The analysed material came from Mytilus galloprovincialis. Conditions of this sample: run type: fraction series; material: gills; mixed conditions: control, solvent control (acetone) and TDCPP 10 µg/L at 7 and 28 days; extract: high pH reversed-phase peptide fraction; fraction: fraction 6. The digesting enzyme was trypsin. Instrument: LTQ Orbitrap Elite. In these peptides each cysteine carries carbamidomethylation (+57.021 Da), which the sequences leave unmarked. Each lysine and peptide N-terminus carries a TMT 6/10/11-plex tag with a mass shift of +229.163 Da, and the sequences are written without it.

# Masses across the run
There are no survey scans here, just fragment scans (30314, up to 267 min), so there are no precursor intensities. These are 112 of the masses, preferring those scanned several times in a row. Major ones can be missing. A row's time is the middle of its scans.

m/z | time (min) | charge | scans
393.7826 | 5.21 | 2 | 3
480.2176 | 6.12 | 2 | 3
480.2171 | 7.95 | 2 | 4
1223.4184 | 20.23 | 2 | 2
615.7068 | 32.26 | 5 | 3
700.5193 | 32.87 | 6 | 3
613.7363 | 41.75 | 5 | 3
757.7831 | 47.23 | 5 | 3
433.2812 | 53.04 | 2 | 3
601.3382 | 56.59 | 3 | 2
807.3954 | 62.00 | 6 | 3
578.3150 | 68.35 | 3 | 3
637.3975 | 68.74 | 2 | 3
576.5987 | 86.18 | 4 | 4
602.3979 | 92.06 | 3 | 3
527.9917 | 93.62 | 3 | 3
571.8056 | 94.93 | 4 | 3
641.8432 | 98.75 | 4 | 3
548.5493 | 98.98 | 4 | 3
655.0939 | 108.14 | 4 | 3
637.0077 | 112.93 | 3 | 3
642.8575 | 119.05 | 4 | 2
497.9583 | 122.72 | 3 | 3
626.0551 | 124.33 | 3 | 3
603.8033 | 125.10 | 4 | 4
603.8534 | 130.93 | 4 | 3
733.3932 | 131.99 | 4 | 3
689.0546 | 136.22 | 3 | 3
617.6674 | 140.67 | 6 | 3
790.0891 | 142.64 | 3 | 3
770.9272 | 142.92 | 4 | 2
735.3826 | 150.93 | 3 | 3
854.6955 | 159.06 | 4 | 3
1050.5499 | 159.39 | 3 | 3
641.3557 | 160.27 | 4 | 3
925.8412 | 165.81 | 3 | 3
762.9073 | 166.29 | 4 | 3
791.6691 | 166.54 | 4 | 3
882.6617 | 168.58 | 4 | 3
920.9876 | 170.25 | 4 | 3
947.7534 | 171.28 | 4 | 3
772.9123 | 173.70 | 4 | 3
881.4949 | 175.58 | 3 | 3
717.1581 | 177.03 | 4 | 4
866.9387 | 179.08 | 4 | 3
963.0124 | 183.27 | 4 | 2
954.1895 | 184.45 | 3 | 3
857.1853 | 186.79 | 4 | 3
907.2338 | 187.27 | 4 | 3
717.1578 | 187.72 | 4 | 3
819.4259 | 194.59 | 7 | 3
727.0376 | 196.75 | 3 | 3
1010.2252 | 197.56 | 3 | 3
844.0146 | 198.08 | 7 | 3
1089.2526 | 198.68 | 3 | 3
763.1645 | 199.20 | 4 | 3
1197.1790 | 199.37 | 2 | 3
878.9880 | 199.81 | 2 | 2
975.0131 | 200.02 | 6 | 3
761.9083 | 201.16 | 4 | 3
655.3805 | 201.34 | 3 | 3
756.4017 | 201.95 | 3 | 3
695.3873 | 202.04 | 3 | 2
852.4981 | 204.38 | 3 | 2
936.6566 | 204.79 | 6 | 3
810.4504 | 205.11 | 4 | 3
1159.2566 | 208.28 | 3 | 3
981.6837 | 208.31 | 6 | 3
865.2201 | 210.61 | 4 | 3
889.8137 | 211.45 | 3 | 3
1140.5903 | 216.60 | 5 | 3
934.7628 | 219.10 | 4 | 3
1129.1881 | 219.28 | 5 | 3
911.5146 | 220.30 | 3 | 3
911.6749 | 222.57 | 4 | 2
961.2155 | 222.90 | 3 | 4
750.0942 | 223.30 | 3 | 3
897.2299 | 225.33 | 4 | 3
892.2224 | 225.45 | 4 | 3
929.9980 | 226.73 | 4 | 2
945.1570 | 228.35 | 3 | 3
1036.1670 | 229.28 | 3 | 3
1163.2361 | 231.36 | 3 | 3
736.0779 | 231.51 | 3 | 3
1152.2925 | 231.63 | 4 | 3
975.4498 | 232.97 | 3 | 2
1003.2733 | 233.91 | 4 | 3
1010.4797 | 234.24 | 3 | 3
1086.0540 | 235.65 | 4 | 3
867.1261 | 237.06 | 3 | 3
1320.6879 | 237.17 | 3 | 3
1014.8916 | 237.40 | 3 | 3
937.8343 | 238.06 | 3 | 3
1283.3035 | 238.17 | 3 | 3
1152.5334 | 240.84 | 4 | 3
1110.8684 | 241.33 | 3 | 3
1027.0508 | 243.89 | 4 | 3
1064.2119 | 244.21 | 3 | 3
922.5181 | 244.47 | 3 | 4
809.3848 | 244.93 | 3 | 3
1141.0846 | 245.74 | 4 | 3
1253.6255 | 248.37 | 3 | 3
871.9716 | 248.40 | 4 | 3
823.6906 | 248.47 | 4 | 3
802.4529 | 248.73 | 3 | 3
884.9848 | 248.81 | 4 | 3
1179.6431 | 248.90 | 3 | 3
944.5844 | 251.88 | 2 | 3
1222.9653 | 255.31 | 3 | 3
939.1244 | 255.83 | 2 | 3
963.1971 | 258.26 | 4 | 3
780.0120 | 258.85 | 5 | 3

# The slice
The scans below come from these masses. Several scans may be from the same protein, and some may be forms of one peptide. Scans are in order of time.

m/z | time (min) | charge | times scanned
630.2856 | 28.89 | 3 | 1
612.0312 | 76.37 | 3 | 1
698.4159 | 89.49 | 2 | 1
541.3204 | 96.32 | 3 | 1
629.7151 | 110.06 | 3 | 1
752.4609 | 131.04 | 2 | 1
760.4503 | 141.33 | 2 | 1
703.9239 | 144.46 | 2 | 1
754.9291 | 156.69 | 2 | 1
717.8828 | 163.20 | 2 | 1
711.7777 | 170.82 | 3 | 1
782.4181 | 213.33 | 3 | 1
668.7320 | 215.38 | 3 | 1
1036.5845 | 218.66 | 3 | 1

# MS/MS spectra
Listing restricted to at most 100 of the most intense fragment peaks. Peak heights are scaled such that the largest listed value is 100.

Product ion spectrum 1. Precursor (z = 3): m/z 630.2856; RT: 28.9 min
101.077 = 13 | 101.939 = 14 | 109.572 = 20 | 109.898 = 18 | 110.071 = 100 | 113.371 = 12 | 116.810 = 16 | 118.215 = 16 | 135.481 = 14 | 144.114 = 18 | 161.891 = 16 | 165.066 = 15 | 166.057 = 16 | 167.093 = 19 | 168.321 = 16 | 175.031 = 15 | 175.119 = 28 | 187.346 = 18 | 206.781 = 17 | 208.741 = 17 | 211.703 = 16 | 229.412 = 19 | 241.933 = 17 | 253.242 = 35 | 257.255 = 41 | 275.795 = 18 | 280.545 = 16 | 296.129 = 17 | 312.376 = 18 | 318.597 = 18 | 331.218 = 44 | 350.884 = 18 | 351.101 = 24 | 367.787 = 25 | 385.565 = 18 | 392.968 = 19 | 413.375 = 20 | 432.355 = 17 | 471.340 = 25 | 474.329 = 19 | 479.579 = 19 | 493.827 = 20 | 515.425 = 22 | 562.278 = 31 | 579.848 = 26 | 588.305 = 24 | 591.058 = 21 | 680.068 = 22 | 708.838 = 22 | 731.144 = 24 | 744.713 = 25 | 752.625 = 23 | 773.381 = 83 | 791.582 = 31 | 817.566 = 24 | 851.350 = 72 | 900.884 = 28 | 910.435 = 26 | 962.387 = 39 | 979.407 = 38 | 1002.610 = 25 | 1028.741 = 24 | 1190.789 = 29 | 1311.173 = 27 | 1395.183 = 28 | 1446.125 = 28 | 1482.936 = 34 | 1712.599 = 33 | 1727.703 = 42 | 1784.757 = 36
Sequence: TPCQGHQCEGAVCR (prob. 99%)
Source protein: Uncharacterized protein (MGAL_10B090490, A0A8B6G3H2)
Ion assignments:
ion	m/z
y1 +R	175.119
y5	562.278
y7 +CE	851.350
y8 +Q	979.407
b1 +T	331.218
b3 +PC	588.305
b5 +QG	773.381
b6 +H	910.435
y8-NH3	962.387
imm(H)	110.071

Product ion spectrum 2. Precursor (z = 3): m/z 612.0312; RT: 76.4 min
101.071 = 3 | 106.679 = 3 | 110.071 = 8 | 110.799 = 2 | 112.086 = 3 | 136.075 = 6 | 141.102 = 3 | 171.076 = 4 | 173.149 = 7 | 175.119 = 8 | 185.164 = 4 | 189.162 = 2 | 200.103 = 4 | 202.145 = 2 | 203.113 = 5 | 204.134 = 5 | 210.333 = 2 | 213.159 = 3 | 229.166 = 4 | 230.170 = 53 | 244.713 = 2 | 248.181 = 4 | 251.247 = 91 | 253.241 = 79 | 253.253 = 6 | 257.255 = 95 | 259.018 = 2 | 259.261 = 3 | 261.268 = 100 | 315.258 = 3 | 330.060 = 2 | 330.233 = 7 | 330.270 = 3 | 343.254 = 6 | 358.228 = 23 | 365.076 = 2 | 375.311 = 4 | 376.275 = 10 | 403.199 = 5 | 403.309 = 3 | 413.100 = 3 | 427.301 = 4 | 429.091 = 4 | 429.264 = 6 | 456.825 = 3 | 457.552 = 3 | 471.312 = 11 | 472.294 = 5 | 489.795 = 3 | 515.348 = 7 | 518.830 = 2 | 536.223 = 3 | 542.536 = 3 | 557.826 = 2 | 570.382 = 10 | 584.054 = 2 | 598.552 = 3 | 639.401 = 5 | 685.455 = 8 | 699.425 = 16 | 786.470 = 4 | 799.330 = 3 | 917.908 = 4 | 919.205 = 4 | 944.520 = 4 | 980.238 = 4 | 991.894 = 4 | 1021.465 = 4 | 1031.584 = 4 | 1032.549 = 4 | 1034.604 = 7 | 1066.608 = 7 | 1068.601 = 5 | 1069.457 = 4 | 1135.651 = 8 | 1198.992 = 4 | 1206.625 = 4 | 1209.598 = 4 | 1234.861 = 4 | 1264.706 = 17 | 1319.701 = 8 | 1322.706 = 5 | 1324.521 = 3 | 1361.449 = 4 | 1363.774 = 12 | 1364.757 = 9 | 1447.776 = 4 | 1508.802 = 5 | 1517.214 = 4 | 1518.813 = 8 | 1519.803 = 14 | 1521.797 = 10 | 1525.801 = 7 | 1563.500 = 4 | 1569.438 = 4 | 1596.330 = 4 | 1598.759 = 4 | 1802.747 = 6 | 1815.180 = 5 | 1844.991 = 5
Sequence: QIVETSGSTGLRK (prob. 99%)
Source protein: Phosphoinositide phospholipase C (MGAL_10B076822, A0A8B6DQJ6)
Ion assignments:
ion	m/z
y1 +K	376.275
y8	1034.604
y9 +T	1135.651
y10 +E	1264.706
y11 +V	1363.774
b1 +Q	358.228
b2 +I	471.312
b3 +V	570.382
b4 +E	699.425
b7 +TSG	944.520
y2-NH3	515.348
y4-NH3	685.455
a1	330.233
imm(Q)	101.071
imm(R-NH3)	112.086
cleaved tag	230.170

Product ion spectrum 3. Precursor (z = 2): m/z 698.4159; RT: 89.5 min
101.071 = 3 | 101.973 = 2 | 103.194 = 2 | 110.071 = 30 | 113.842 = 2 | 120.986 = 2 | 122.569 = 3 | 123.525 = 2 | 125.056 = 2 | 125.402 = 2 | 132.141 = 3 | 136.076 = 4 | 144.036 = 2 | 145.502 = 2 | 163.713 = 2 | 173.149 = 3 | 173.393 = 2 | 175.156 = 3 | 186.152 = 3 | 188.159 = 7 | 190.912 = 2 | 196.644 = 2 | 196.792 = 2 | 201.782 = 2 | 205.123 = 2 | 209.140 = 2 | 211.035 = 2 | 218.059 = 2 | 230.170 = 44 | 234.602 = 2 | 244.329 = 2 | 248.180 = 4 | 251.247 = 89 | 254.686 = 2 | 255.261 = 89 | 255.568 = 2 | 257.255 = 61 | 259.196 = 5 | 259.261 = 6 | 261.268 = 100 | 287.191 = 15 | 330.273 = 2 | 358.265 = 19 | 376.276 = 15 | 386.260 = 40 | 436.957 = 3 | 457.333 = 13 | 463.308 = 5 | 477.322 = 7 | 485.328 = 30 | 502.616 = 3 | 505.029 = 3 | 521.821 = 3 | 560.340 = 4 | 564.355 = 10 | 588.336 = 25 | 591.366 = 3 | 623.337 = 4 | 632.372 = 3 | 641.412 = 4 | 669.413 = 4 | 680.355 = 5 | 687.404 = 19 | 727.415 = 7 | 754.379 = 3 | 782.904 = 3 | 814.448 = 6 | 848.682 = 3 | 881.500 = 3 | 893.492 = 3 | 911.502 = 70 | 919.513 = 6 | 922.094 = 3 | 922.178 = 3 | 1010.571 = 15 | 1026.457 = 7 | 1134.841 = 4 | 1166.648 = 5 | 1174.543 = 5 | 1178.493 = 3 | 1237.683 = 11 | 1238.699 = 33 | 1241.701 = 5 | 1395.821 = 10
Sequence: GVVPSYSTK (prob. 99%)
Source protein: Myosin III (MGAL_10B073087, A0A8B6BZR5)
Ion assignments:
ion	m/z
y1 +K	376.276
y2 +T	477.322
y3 +S	564.355
y4 +Y	727.415
y5 +S	814.448
y6 +P	911.502
y7 +V	1010.571
b1 +G	287.191
b2 +V	386.260
b3 +V	485.328
b5 +PS	669.413
b7 +YS	919.513
y6-H2O	893.492
a1	259.196
a2	358.265
a3	457.333
parent	1395.821
imm(Y)	136.076
cleaved tag	230.170

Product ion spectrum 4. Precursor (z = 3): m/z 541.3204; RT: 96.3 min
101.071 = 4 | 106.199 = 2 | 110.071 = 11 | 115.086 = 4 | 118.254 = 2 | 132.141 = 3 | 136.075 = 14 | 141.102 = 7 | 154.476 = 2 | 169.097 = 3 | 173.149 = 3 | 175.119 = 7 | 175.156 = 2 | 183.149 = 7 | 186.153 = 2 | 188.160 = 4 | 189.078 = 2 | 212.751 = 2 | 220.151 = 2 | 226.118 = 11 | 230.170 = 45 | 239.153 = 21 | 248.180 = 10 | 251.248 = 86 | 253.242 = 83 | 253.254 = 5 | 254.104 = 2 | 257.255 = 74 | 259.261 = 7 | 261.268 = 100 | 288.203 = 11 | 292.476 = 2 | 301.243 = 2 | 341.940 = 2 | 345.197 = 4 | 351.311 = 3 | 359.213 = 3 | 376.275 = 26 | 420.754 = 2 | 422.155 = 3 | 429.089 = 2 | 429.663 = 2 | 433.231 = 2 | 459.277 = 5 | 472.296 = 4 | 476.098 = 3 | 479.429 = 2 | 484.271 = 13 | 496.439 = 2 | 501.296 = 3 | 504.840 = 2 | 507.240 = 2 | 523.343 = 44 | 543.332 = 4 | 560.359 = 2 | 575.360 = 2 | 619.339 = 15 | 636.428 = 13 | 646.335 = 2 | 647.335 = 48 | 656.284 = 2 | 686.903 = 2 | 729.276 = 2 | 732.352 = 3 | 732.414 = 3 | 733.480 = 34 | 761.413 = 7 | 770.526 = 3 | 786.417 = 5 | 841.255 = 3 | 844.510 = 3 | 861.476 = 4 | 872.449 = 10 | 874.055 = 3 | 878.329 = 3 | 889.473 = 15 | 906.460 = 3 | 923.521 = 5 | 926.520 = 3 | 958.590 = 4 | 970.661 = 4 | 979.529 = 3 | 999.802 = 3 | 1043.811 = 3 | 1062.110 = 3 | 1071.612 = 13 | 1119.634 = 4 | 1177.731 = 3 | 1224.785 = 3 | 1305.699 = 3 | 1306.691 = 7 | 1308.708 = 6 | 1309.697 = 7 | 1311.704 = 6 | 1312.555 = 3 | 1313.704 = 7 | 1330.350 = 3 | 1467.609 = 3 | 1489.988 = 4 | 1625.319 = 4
Sequence: DRYPQPIFK (prob. 99%)
Source protein: mRNA (guanine-N(7))-methyltransferase (MGAL_10B074667, A0A8B6EWS1)
Ion assignments:
ion	m/z
y1 +K	376.275
y2 +F	523.343
y3 +I	636.428
y4 +P	733.480
y6 +PQ	958.590
b1 +D	345.197
b2 +R	501.296
b4 +YP	761.413
b5 +Q	889.473
y5-NH3	844.510
b2-NH3	484.271
b3-NH3	647.335
b5-NH3	872.449
a5	861.476
imm(Q)	101.071
imm(Y)	136.075
cleaved tag	230.170

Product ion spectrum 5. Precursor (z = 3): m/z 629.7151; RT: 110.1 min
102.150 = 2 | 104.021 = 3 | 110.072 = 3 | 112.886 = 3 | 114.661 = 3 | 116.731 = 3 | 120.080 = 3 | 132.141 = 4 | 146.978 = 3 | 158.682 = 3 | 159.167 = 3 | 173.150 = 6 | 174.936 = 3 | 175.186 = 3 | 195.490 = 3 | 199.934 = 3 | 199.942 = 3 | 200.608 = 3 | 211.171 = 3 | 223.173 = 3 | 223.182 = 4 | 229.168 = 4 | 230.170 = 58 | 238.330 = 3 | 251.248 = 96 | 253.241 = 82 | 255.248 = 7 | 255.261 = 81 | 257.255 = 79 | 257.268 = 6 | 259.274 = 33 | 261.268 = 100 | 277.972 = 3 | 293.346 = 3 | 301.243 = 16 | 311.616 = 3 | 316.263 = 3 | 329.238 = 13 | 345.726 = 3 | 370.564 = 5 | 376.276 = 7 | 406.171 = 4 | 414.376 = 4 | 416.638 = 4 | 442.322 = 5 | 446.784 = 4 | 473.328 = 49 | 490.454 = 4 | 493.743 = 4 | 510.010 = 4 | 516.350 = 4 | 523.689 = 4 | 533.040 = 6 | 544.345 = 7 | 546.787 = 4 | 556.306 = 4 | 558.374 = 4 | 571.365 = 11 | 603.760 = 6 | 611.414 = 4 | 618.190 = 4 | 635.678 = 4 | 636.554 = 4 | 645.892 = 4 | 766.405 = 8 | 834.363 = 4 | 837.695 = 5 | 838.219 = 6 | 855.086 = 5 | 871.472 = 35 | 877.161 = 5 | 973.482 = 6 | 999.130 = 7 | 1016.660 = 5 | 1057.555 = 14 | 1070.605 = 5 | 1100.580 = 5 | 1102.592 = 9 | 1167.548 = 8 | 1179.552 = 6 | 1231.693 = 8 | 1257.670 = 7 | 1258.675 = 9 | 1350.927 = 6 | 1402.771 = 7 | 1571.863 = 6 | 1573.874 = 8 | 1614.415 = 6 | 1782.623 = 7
Sequence: VLEQGDWKPK (prob. 99%)
Source protein: Thioredoxin domain-containing protein (MGAL_10B068796, A0A8B6HM16)
Ion assignments:
ion	m/z
y1 +K	376.276
y2 +P	473.328
y4 +WK	1016.660
b1 +V	329.238
b2 +L	442.322
b3 +E	571.365
b6 +QGD	871.472
b7 +W	1057.555
a1	301.243
cleaved tag	230.170

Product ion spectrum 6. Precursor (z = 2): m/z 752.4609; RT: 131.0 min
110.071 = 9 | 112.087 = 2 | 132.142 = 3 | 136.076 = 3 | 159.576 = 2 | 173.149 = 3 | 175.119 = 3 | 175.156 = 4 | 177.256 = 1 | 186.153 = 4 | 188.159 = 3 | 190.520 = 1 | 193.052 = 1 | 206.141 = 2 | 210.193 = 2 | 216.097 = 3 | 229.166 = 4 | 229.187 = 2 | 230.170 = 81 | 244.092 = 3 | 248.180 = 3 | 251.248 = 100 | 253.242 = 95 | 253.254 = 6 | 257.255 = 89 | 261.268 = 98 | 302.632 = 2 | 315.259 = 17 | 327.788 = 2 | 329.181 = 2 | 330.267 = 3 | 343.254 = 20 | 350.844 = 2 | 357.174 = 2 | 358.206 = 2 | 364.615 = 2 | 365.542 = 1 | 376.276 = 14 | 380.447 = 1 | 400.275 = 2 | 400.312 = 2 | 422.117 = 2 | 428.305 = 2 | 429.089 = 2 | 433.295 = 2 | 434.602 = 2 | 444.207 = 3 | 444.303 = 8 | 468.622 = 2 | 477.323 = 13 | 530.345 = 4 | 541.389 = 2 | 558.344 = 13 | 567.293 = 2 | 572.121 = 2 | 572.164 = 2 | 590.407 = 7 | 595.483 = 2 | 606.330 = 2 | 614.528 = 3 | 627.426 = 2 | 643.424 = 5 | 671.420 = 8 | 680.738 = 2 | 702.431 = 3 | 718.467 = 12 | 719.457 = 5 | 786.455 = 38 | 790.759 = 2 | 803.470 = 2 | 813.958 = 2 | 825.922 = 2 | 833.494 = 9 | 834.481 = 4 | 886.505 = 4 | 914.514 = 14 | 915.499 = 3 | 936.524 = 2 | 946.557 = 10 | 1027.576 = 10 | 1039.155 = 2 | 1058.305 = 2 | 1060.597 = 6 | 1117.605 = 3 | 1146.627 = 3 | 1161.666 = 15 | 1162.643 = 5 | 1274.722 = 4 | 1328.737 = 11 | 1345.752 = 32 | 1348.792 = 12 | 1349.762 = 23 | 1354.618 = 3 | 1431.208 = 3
Sequence: ITNLDQLTK (prob. 99%)
Source protein: Protein phosphatase 1 regulatory subunit 7 (MGAL_10B039759, A0A8B6H4S7)
Ion assignments:
ion	m/z
y1 +K	376.276
y2 +T	477.323
y3 +L	590.407
y4 +Q	718.467
y5 +D	833.494
y8 +TNL	1161.666
b1 +I	343.254
b2 +T	444.303
b3 +N	558.344
b5 +LD	786.455
b6 +Q	914.514
a1	315.259
a3	530.345
int(TNL)	329.181
int(LDQ)	357.174
int(TNLD)	444.207
cleaved tag	230.170

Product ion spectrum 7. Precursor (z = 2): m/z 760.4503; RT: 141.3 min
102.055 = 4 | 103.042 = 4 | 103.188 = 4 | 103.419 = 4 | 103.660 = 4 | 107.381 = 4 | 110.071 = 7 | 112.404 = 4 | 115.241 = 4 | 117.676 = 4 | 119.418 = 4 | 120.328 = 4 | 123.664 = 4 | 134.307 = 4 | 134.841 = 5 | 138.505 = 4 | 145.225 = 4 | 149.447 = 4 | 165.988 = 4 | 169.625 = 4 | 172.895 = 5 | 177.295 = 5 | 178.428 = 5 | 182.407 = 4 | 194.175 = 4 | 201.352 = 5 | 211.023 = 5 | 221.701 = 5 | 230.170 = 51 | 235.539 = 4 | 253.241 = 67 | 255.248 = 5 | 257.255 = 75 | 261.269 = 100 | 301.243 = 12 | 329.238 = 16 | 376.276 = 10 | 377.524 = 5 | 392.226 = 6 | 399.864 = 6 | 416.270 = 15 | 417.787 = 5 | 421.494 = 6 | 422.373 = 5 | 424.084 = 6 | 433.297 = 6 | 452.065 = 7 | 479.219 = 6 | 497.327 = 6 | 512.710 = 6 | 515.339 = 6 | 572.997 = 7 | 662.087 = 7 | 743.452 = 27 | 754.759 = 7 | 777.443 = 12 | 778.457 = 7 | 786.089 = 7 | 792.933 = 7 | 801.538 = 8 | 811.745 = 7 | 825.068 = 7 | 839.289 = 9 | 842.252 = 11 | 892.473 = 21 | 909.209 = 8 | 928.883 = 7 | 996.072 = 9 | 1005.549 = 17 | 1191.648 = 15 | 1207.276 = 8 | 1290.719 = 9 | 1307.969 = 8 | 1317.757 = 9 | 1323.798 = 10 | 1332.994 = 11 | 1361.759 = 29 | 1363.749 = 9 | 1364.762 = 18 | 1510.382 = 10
Sequence: VSVLDLCAGK (prob. 99%)
Source protein: mRNA (guanine-N(7))-methyltransferase (MGAL_10B074667, A0A8B6EWS1)
Ion assignments:
ion	m/z
y1 +K	376.276
y2 +G	433.297
y5 +LCA	777.443
y6 +D	892.473
y7 +L	1005.549
y9 +SV	1191.648
b1 +V	329.238
b2 +S	416.270
b3 +V	515.339
b5 +LD	743.452
b3-H2O	497.327
a1	301.243
cleaved tag	230.170

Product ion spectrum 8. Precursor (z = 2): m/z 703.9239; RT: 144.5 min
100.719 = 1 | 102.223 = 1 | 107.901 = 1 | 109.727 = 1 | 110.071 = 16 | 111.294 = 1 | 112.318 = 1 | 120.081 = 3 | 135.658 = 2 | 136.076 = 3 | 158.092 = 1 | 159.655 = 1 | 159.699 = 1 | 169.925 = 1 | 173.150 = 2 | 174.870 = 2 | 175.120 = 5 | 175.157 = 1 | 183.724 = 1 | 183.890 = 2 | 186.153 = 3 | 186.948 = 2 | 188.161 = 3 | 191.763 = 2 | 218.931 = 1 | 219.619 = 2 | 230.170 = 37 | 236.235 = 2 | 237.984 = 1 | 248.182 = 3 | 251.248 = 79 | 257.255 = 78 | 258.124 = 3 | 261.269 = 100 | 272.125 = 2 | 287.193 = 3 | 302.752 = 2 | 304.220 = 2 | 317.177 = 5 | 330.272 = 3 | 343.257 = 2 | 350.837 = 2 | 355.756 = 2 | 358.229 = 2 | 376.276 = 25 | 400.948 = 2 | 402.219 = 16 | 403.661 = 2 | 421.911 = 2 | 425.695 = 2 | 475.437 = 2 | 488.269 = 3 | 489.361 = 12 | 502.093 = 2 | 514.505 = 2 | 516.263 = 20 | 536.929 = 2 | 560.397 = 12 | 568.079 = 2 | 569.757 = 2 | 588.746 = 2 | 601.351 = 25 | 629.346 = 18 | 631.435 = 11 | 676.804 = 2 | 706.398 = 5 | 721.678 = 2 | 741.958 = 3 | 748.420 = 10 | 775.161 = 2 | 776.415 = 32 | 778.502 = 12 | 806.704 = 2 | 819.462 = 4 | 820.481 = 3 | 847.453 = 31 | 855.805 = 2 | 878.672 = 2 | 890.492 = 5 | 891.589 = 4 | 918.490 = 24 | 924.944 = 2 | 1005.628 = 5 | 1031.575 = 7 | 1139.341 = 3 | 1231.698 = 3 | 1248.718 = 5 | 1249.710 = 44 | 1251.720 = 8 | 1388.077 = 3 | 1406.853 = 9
Sequence: GDNLFAAIK (prob. 99%)
Source protein: PBZ-type domain-containing protein (MGAL_10B003365, A0A8B6FST6)
Ion assignments:
ion	m/z
y1 +K	376.276
y2 +I	489.361
y3 +A	560.397
y4 +A	631.435
y5 +F	778.502
y6 +L	891.589
y7 +N	1005.628
b1 +G	287.193
b2 +D	402.219
b3 +N	516.263
b4 +L	629.346
b5 +F	776.415
b6 +A	847.453
b7 +A	918.490
b8 +I	1031.575
a3	488.269
a4	601.351
a5	748.420
a6	819.462
a7	890.492
imm(F)	120.081
cleaved tag	230.170

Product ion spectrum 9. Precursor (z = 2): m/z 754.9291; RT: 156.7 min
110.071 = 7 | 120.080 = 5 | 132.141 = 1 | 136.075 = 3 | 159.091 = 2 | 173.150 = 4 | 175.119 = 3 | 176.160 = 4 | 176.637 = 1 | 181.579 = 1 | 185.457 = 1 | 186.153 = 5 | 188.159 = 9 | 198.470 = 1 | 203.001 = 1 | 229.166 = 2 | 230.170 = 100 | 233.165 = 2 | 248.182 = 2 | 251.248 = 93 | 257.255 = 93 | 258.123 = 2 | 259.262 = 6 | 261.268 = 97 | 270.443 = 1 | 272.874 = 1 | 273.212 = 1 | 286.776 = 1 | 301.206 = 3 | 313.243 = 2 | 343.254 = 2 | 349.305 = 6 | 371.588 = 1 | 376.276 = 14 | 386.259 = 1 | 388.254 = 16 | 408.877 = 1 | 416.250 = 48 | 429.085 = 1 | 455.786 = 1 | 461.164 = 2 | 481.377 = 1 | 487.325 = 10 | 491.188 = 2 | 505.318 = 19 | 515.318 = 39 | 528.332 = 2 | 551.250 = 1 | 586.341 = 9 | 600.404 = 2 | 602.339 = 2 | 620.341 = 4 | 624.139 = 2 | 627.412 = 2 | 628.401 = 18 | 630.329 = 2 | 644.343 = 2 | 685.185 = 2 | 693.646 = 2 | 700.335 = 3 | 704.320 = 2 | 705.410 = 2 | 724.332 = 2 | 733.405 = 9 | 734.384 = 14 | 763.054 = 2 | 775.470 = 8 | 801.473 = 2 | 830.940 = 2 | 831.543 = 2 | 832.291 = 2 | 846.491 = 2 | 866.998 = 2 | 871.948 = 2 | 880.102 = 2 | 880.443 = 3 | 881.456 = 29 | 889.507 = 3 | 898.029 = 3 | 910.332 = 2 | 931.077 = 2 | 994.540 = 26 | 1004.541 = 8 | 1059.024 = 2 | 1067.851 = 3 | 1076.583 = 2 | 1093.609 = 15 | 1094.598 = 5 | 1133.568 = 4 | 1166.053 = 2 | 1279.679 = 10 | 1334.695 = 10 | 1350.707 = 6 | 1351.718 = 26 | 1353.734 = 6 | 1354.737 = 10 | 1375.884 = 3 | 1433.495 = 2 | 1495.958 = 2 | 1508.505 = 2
Sequence: WVIFNDEK (prob. 99%)
Source protein: Ubiquitin carboxyl-terminal hydrolase (MGAL_10B002486, A0A8B6DLY5)
Ion assignments:
ion	m/z
y1 +K	376.276
y2 +E	505.318
y3 +D	620.341
y4 +N	734.384
y5 +F	881.456
y6 +I	994.540
y7 +V	1093.609
b1 +W	416.250
b2 +V	515.318
b3 +I	628.401
b4 +F	775.470
b5 +N	889.507
b6 +D	1004.541
y3-H2O	602.339
y7-NH3	1076.583
a1	388.254
a2	487.325
a3	600.404
imm(F)	120.080
imm(W)	159.091
cleaved tag	230.170

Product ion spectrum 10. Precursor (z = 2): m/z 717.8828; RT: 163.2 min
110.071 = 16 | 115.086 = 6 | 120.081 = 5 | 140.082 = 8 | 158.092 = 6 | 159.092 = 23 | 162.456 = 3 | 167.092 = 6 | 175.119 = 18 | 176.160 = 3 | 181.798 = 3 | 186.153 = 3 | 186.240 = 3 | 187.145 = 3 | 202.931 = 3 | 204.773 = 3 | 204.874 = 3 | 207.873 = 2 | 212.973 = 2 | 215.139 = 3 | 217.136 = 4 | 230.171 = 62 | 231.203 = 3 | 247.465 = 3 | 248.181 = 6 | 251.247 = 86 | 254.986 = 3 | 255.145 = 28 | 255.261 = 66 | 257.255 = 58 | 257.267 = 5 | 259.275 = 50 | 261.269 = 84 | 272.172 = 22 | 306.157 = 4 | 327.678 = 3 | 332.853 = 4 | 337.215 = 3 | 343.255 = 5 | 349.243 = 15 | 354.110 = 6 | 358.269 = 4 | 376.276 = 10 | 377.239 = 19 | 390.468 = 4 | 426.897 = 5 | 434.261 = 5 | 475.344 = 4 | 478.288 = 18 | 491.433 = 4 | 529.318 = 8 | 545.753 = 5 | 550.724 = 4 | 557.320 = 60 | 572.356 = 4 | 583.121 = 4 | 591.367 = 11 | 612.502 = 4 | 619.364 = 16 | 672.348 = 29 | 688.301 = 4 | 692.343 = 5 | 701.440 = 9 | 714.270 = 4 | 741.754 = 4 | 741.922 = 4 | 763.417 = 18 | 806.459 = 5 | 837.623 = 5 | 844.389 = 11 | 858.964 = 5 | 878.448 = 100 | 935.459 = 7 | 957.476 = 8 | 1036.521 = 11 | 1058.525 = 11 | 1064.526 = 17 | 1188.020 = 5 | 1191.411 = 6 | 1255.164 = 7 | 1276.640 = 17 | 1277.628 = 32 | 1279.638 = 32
Sequence: FTIGDDWVPR (prob. 99%)
Source protein: Ubiquitin carboxyl-terminal hydrolase (MGAL_10B002486, A0A8B6DLY5)
Ion assignments:
ion	m/z
y1 +R	175.119
y2 +P	272.172
y4 +WV	557.320
y5 +D	672.348
y7 +GD	844.389
y8 +I	957.476
y9 +T	1058.525
b1 +F	377.239
b2 +T	478.288
b3 +I	591.367
b5 +GD	763.417
b6 +D	878.448
b7 +W	1064.526
y1-NH3	158.092
y2-NH3	255.145
a1	349.243
imm(F)	120.081
imm(W)	159.092
cleaved tag	230.171

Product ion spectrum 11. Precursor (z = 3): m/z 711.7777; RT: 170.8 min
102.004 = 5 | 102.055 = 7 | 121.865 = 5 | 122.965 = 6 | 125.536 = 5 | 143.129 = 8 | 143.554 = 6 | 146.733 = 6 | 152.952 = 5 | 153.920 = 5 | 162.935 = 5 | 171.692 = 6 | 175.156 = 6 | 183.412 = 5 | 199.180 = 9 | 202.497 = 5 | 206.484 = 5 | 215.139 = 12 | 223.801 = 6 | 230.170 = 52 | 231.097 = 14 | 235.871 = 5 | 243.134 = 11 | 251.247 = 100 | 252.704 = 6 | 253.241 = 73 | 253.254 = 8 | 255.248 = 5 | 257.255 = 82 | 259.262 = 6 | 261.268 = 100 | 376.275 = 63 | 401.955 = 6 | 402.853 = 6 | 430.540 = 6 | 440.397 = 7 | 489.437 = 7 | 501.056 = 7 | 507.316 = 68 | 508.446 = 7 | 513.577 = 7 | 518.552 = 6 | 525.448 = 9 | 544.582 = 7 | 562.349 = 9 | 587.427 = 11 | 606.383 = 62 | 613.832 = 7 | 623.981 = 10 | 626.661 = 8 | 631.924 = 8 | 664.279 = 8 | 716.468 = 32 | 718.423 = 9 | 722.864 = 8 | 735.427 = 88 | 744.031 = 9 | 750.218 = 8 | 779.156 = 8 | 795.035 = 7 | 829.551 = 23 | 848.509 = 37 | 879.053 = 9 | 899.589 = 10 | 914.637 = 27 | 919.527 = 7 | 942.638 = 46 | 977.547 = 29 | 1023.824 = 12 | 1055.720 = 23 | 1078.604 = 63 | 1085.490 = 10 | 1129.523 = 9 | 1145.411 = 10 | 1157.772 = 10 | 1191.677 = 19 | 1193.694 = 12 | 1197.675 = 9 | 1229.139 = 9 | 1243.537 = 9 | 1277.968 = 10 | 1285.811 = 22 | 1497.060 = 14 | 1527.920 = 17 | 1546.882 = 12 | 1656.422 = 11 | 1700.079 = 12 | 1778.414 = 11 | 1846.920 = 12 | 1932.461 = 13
Sequence: KELLITEIEVMK (prob. 99%)
Source protein: non-specific serine/threonine protein kinase (MGAL_10B094102, A0A8B6HFZ0)
Ion assignments:
ion	m/z
y1 +K	376.275
y2 +M	507.316
y3 +V	606.383
y4 +E	735.427
y5 +I	848.509
y6 +E	977.547
y7 +T	1078.604
y8 +I	1191.677
y11 +ELL	1546.882
b1 +K	587.427
b2 +E	716.468
b3 +L	829.551
b4 +L	942.638
b5 +I	1055.720
b7 +TE	1285.811
b9 +IE	1527.920
a4	914.637
imm(E)	102.055
cleaved tag	230.170

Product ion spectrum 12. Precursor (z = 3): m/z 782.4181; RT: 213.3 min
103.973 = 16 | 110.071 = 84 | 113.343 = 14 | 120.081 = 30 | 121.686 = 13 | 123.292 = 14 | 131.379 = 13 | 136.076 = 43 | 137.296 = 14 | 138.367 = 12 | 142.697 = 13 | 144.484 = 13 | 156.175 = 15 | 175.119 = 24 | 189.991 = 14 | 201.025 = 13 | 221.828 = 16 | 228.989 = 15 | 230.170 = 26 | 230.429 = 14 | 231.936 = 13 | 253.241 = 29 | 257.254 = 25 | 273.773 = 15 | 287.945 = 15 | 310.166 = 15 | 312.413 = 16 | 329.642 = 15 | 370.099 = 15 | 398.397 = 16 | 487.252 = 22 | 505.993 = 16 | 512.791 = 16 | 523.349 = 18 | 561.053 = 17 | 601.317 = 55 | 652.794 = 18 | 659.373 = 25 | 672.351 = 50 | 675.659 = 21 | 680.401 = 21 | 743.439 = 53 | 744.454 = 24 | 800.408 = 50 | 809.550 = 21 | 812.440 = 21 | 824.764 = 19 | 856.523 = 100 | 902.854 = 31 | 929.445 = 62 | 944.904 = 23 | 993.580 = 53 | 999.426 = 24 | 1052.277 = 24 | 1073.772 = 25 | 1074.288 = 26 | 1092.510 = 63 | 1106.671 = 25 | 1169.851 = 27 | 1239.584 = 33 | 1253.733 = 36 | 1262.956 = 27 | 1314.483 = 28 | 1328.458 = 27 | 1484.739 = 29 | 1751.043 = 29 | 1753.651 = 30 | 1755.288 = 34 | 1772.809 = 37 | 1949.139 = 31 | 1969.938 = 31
Sequence: QQDAQEYFLHLVNLLER (prob. 99%)
Source protein: Ubiquitin carboxyl-terminal hydrolase (MGAL_10B002486, A0A8B6DLY5)
Ion assignments:
ion	m/z
y1 +R	175.119
y6	743.439
y7 +L	856.523
y8 +H	993.580
y9 +L	1106.671
y10 +F	1253.733
b3 +QQD	601.317
b4 +A	672.351
b5 +Q	800.408
b6 +E	929.445
b7 +Y	1092.510
b8 +F	1239.584
imm(H)	110.071
imm(F)	120.081
imm(Y)	136.076
cleaved tag	230.170

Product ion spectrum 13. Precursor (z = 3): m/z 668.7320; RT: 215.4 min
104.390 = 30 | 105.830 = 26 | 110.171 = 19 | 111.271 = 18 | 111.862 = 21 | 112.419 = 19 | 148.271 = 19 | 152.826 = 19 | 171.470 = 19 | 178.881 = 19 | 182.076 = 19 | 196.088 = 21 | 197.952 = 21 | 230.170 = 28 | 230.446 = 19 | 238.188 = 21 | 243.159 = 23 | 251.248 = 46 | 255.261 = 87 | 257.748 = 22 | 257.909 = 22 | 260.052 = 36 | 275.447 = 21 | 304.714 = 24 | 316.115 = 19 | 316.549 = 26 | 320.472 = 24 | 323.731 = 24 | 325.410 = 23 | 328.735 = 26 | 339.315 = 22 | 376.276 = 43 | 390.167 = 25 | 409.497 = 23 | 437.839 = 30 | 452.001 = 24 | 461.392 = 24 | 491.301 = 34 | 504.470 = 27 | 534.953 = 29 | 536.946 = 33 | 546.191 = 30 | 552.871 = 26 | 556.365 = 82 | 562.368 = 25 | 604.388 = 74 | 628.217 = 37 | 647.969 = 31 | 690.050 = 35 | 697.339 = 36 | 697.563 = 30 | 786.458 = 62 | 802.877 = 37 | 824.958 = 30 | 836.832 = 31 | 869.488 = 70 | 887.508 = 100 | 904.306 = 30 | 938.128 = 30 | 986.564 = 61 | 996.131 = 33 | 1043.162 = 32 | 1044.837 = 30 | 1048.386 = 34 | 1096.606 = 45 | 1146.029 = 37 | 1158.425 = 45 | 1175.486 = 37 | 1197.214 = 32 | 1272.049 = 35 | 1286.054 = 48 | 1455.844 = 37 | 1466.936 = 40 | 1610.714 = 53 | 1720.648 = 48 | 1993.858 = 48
Sequence: QVVTETVVMALLDK (prob. 90%)
Source protein: Thioredoxin domain-containing protein (MGAL_10B068796, A0A8B6HM16)
Ion assignments:
ion	m/z
y1 +K	376.276
y2 +D	491.301
y3 +L	604.388
b3 +QVV	556.365
b5 +TE	786.458
b6 +T	887.508
b7 +V	986.564
b6-H2O	869.488
cleaved tag	230.170

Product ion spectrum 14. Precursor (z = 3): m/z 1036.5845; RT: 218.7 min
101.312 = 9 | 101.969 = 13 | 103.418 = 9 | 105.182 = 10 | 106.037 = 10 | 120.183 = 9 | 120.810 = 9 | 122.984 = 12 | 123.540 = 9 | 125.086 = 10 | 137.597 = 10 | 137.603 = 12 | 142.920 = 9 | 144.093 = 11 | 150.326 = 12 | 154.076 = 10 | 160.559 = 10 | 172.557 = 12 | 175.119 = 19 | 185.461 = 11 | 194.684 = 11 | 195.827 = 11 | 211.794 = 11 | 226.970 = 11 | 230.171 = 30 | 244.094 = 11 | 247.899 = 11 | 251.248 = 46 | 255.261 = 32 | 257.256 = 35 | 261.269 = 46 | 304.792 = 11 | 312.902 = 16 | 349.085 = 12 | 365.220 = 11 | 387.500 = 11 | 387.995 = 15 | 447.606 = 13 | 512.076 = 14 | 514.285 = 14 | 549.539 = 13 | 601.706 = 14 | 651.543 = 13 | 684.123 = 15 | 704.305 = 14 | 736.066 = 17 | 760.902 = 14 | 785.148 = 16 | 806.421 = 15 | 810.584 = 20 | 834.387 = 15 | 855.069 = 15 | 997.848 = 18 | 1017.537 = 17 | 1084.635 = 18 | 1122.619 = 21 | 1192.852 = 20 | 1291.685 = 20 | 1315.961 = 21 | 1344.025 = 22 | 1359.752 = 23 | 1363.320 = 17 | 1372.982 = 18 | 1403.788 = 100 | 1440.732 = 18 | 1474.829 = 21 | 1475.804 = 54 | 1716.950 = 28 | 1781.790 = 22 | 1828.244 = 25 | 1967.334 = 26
Sequence: ISNFDDLKELAPIATLQTVYLER (prob. 90%)
Source protein: Protein phosphatase 1 regulatory subunit 7 (MGAL_10B039759, A0A8B6H4S7)
Ion assignments:
ion	m/z
y1 +R	175.119
y9	1122.619
y12 +PIA	1403.788
y13 +A	1474.829
y15 +EL	1716.950
b5	806.421
cleaved tag	230.171

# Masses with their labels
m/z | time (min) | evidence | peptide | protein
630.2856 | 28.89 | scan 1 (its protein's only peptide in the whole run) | TPCQGHQCEGAVCR | Uncharacterized protein (A0A8B6G3H2) (rests on one peptide)
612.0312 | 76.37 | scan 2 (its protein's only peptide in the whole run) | QIVETSGSTGLRK | Phosphoinositide phospholipase C (A0A8B6DQJ6) (rests on one peptide)
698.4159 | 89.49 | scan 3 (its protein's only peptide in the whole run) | GVVPSYSTK | Myosin III (A0A8B6BZR5) (rests on one peptide)
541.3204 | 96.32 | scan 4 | DRYPQPIFK | mRNA (guanine-N(7))-methyltransferase (A0A8B6EWS1)
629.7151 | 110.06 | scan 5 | VLEQGDWKPK | Thioredoxin domain-containing protein (A0A8B6HM16)
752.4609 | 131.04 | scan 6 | ITNLDQLTK | Protein phosphatase 1 regulatory subunit 7 (A0A8B6H4S7)
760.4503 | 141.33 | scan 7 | VSVLDLCAGK | mRNA (guanine-N(7))-methyltransferase (A0A8B6EWS1)
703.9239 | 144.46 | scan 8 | GDNLFAAIK | PBZ-type domain-containing protein (A0A8B6FST6)
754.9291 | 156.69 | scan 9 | WVIFNDEK | Ubiquitin carboxyl-terminal hydrolase (A0A8B6DLY5)
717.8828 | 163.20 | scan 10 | FTIGDDWVPR | Ubiquitin carboxyl-terminal hydrolase (A0A8B6DLY5)
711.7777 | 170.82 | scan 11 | KELLITEIEVMK | non-specific serine/threonine protein kinase (A0A8B6HFZ0)
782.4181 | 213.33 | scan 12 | QQDAQEYFLHLVNLLER | Ubiquitin carboxyl-terminal hydrolase (A0A8B6DLY5)
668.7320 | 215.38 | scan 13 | QVVTETVVMALLDK | Thioredoxin domain-containing protein (A0A8B6HM16)
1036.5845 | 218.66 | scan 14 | ISNFDDLKELAPIATLQTVYLER | Protein phosphatase 1 regulatory subunit 7 (A0A8B6H4S7)

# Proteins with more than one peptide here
- Scans 4 and 7: 2 peptides of mRNA (guanine-N(7))-methyltransferase (MGAL_10B074667, A0A8B6EWS1). These scans cover residues 112-121 and 163-171 of its 444 residues.
- Scans 5 and 13: 2 peptides of Thioredoxin domain-containing protein (MGAL_10B068796, A0A8B6HM16). These scans cover residues 569-582 and 778-787 of its 918 residues.
- Scans 6 and 14: 2 peptides of Protein phosphatase 1 regulatory subunit 7 (MGAL_10B039759, A0A8B6H4S7). These scans cover residues 43-51 and 260-282 of its 317 residues.
- Scans 9, 10 and 12: 3 peptides of Ubiquitin carboxyl-terminal hydrolase (MGAL_10B002486, A0A8B6DLY5). These scans cover residues 418-434, 563-572 and 771-778 of its 798 residues.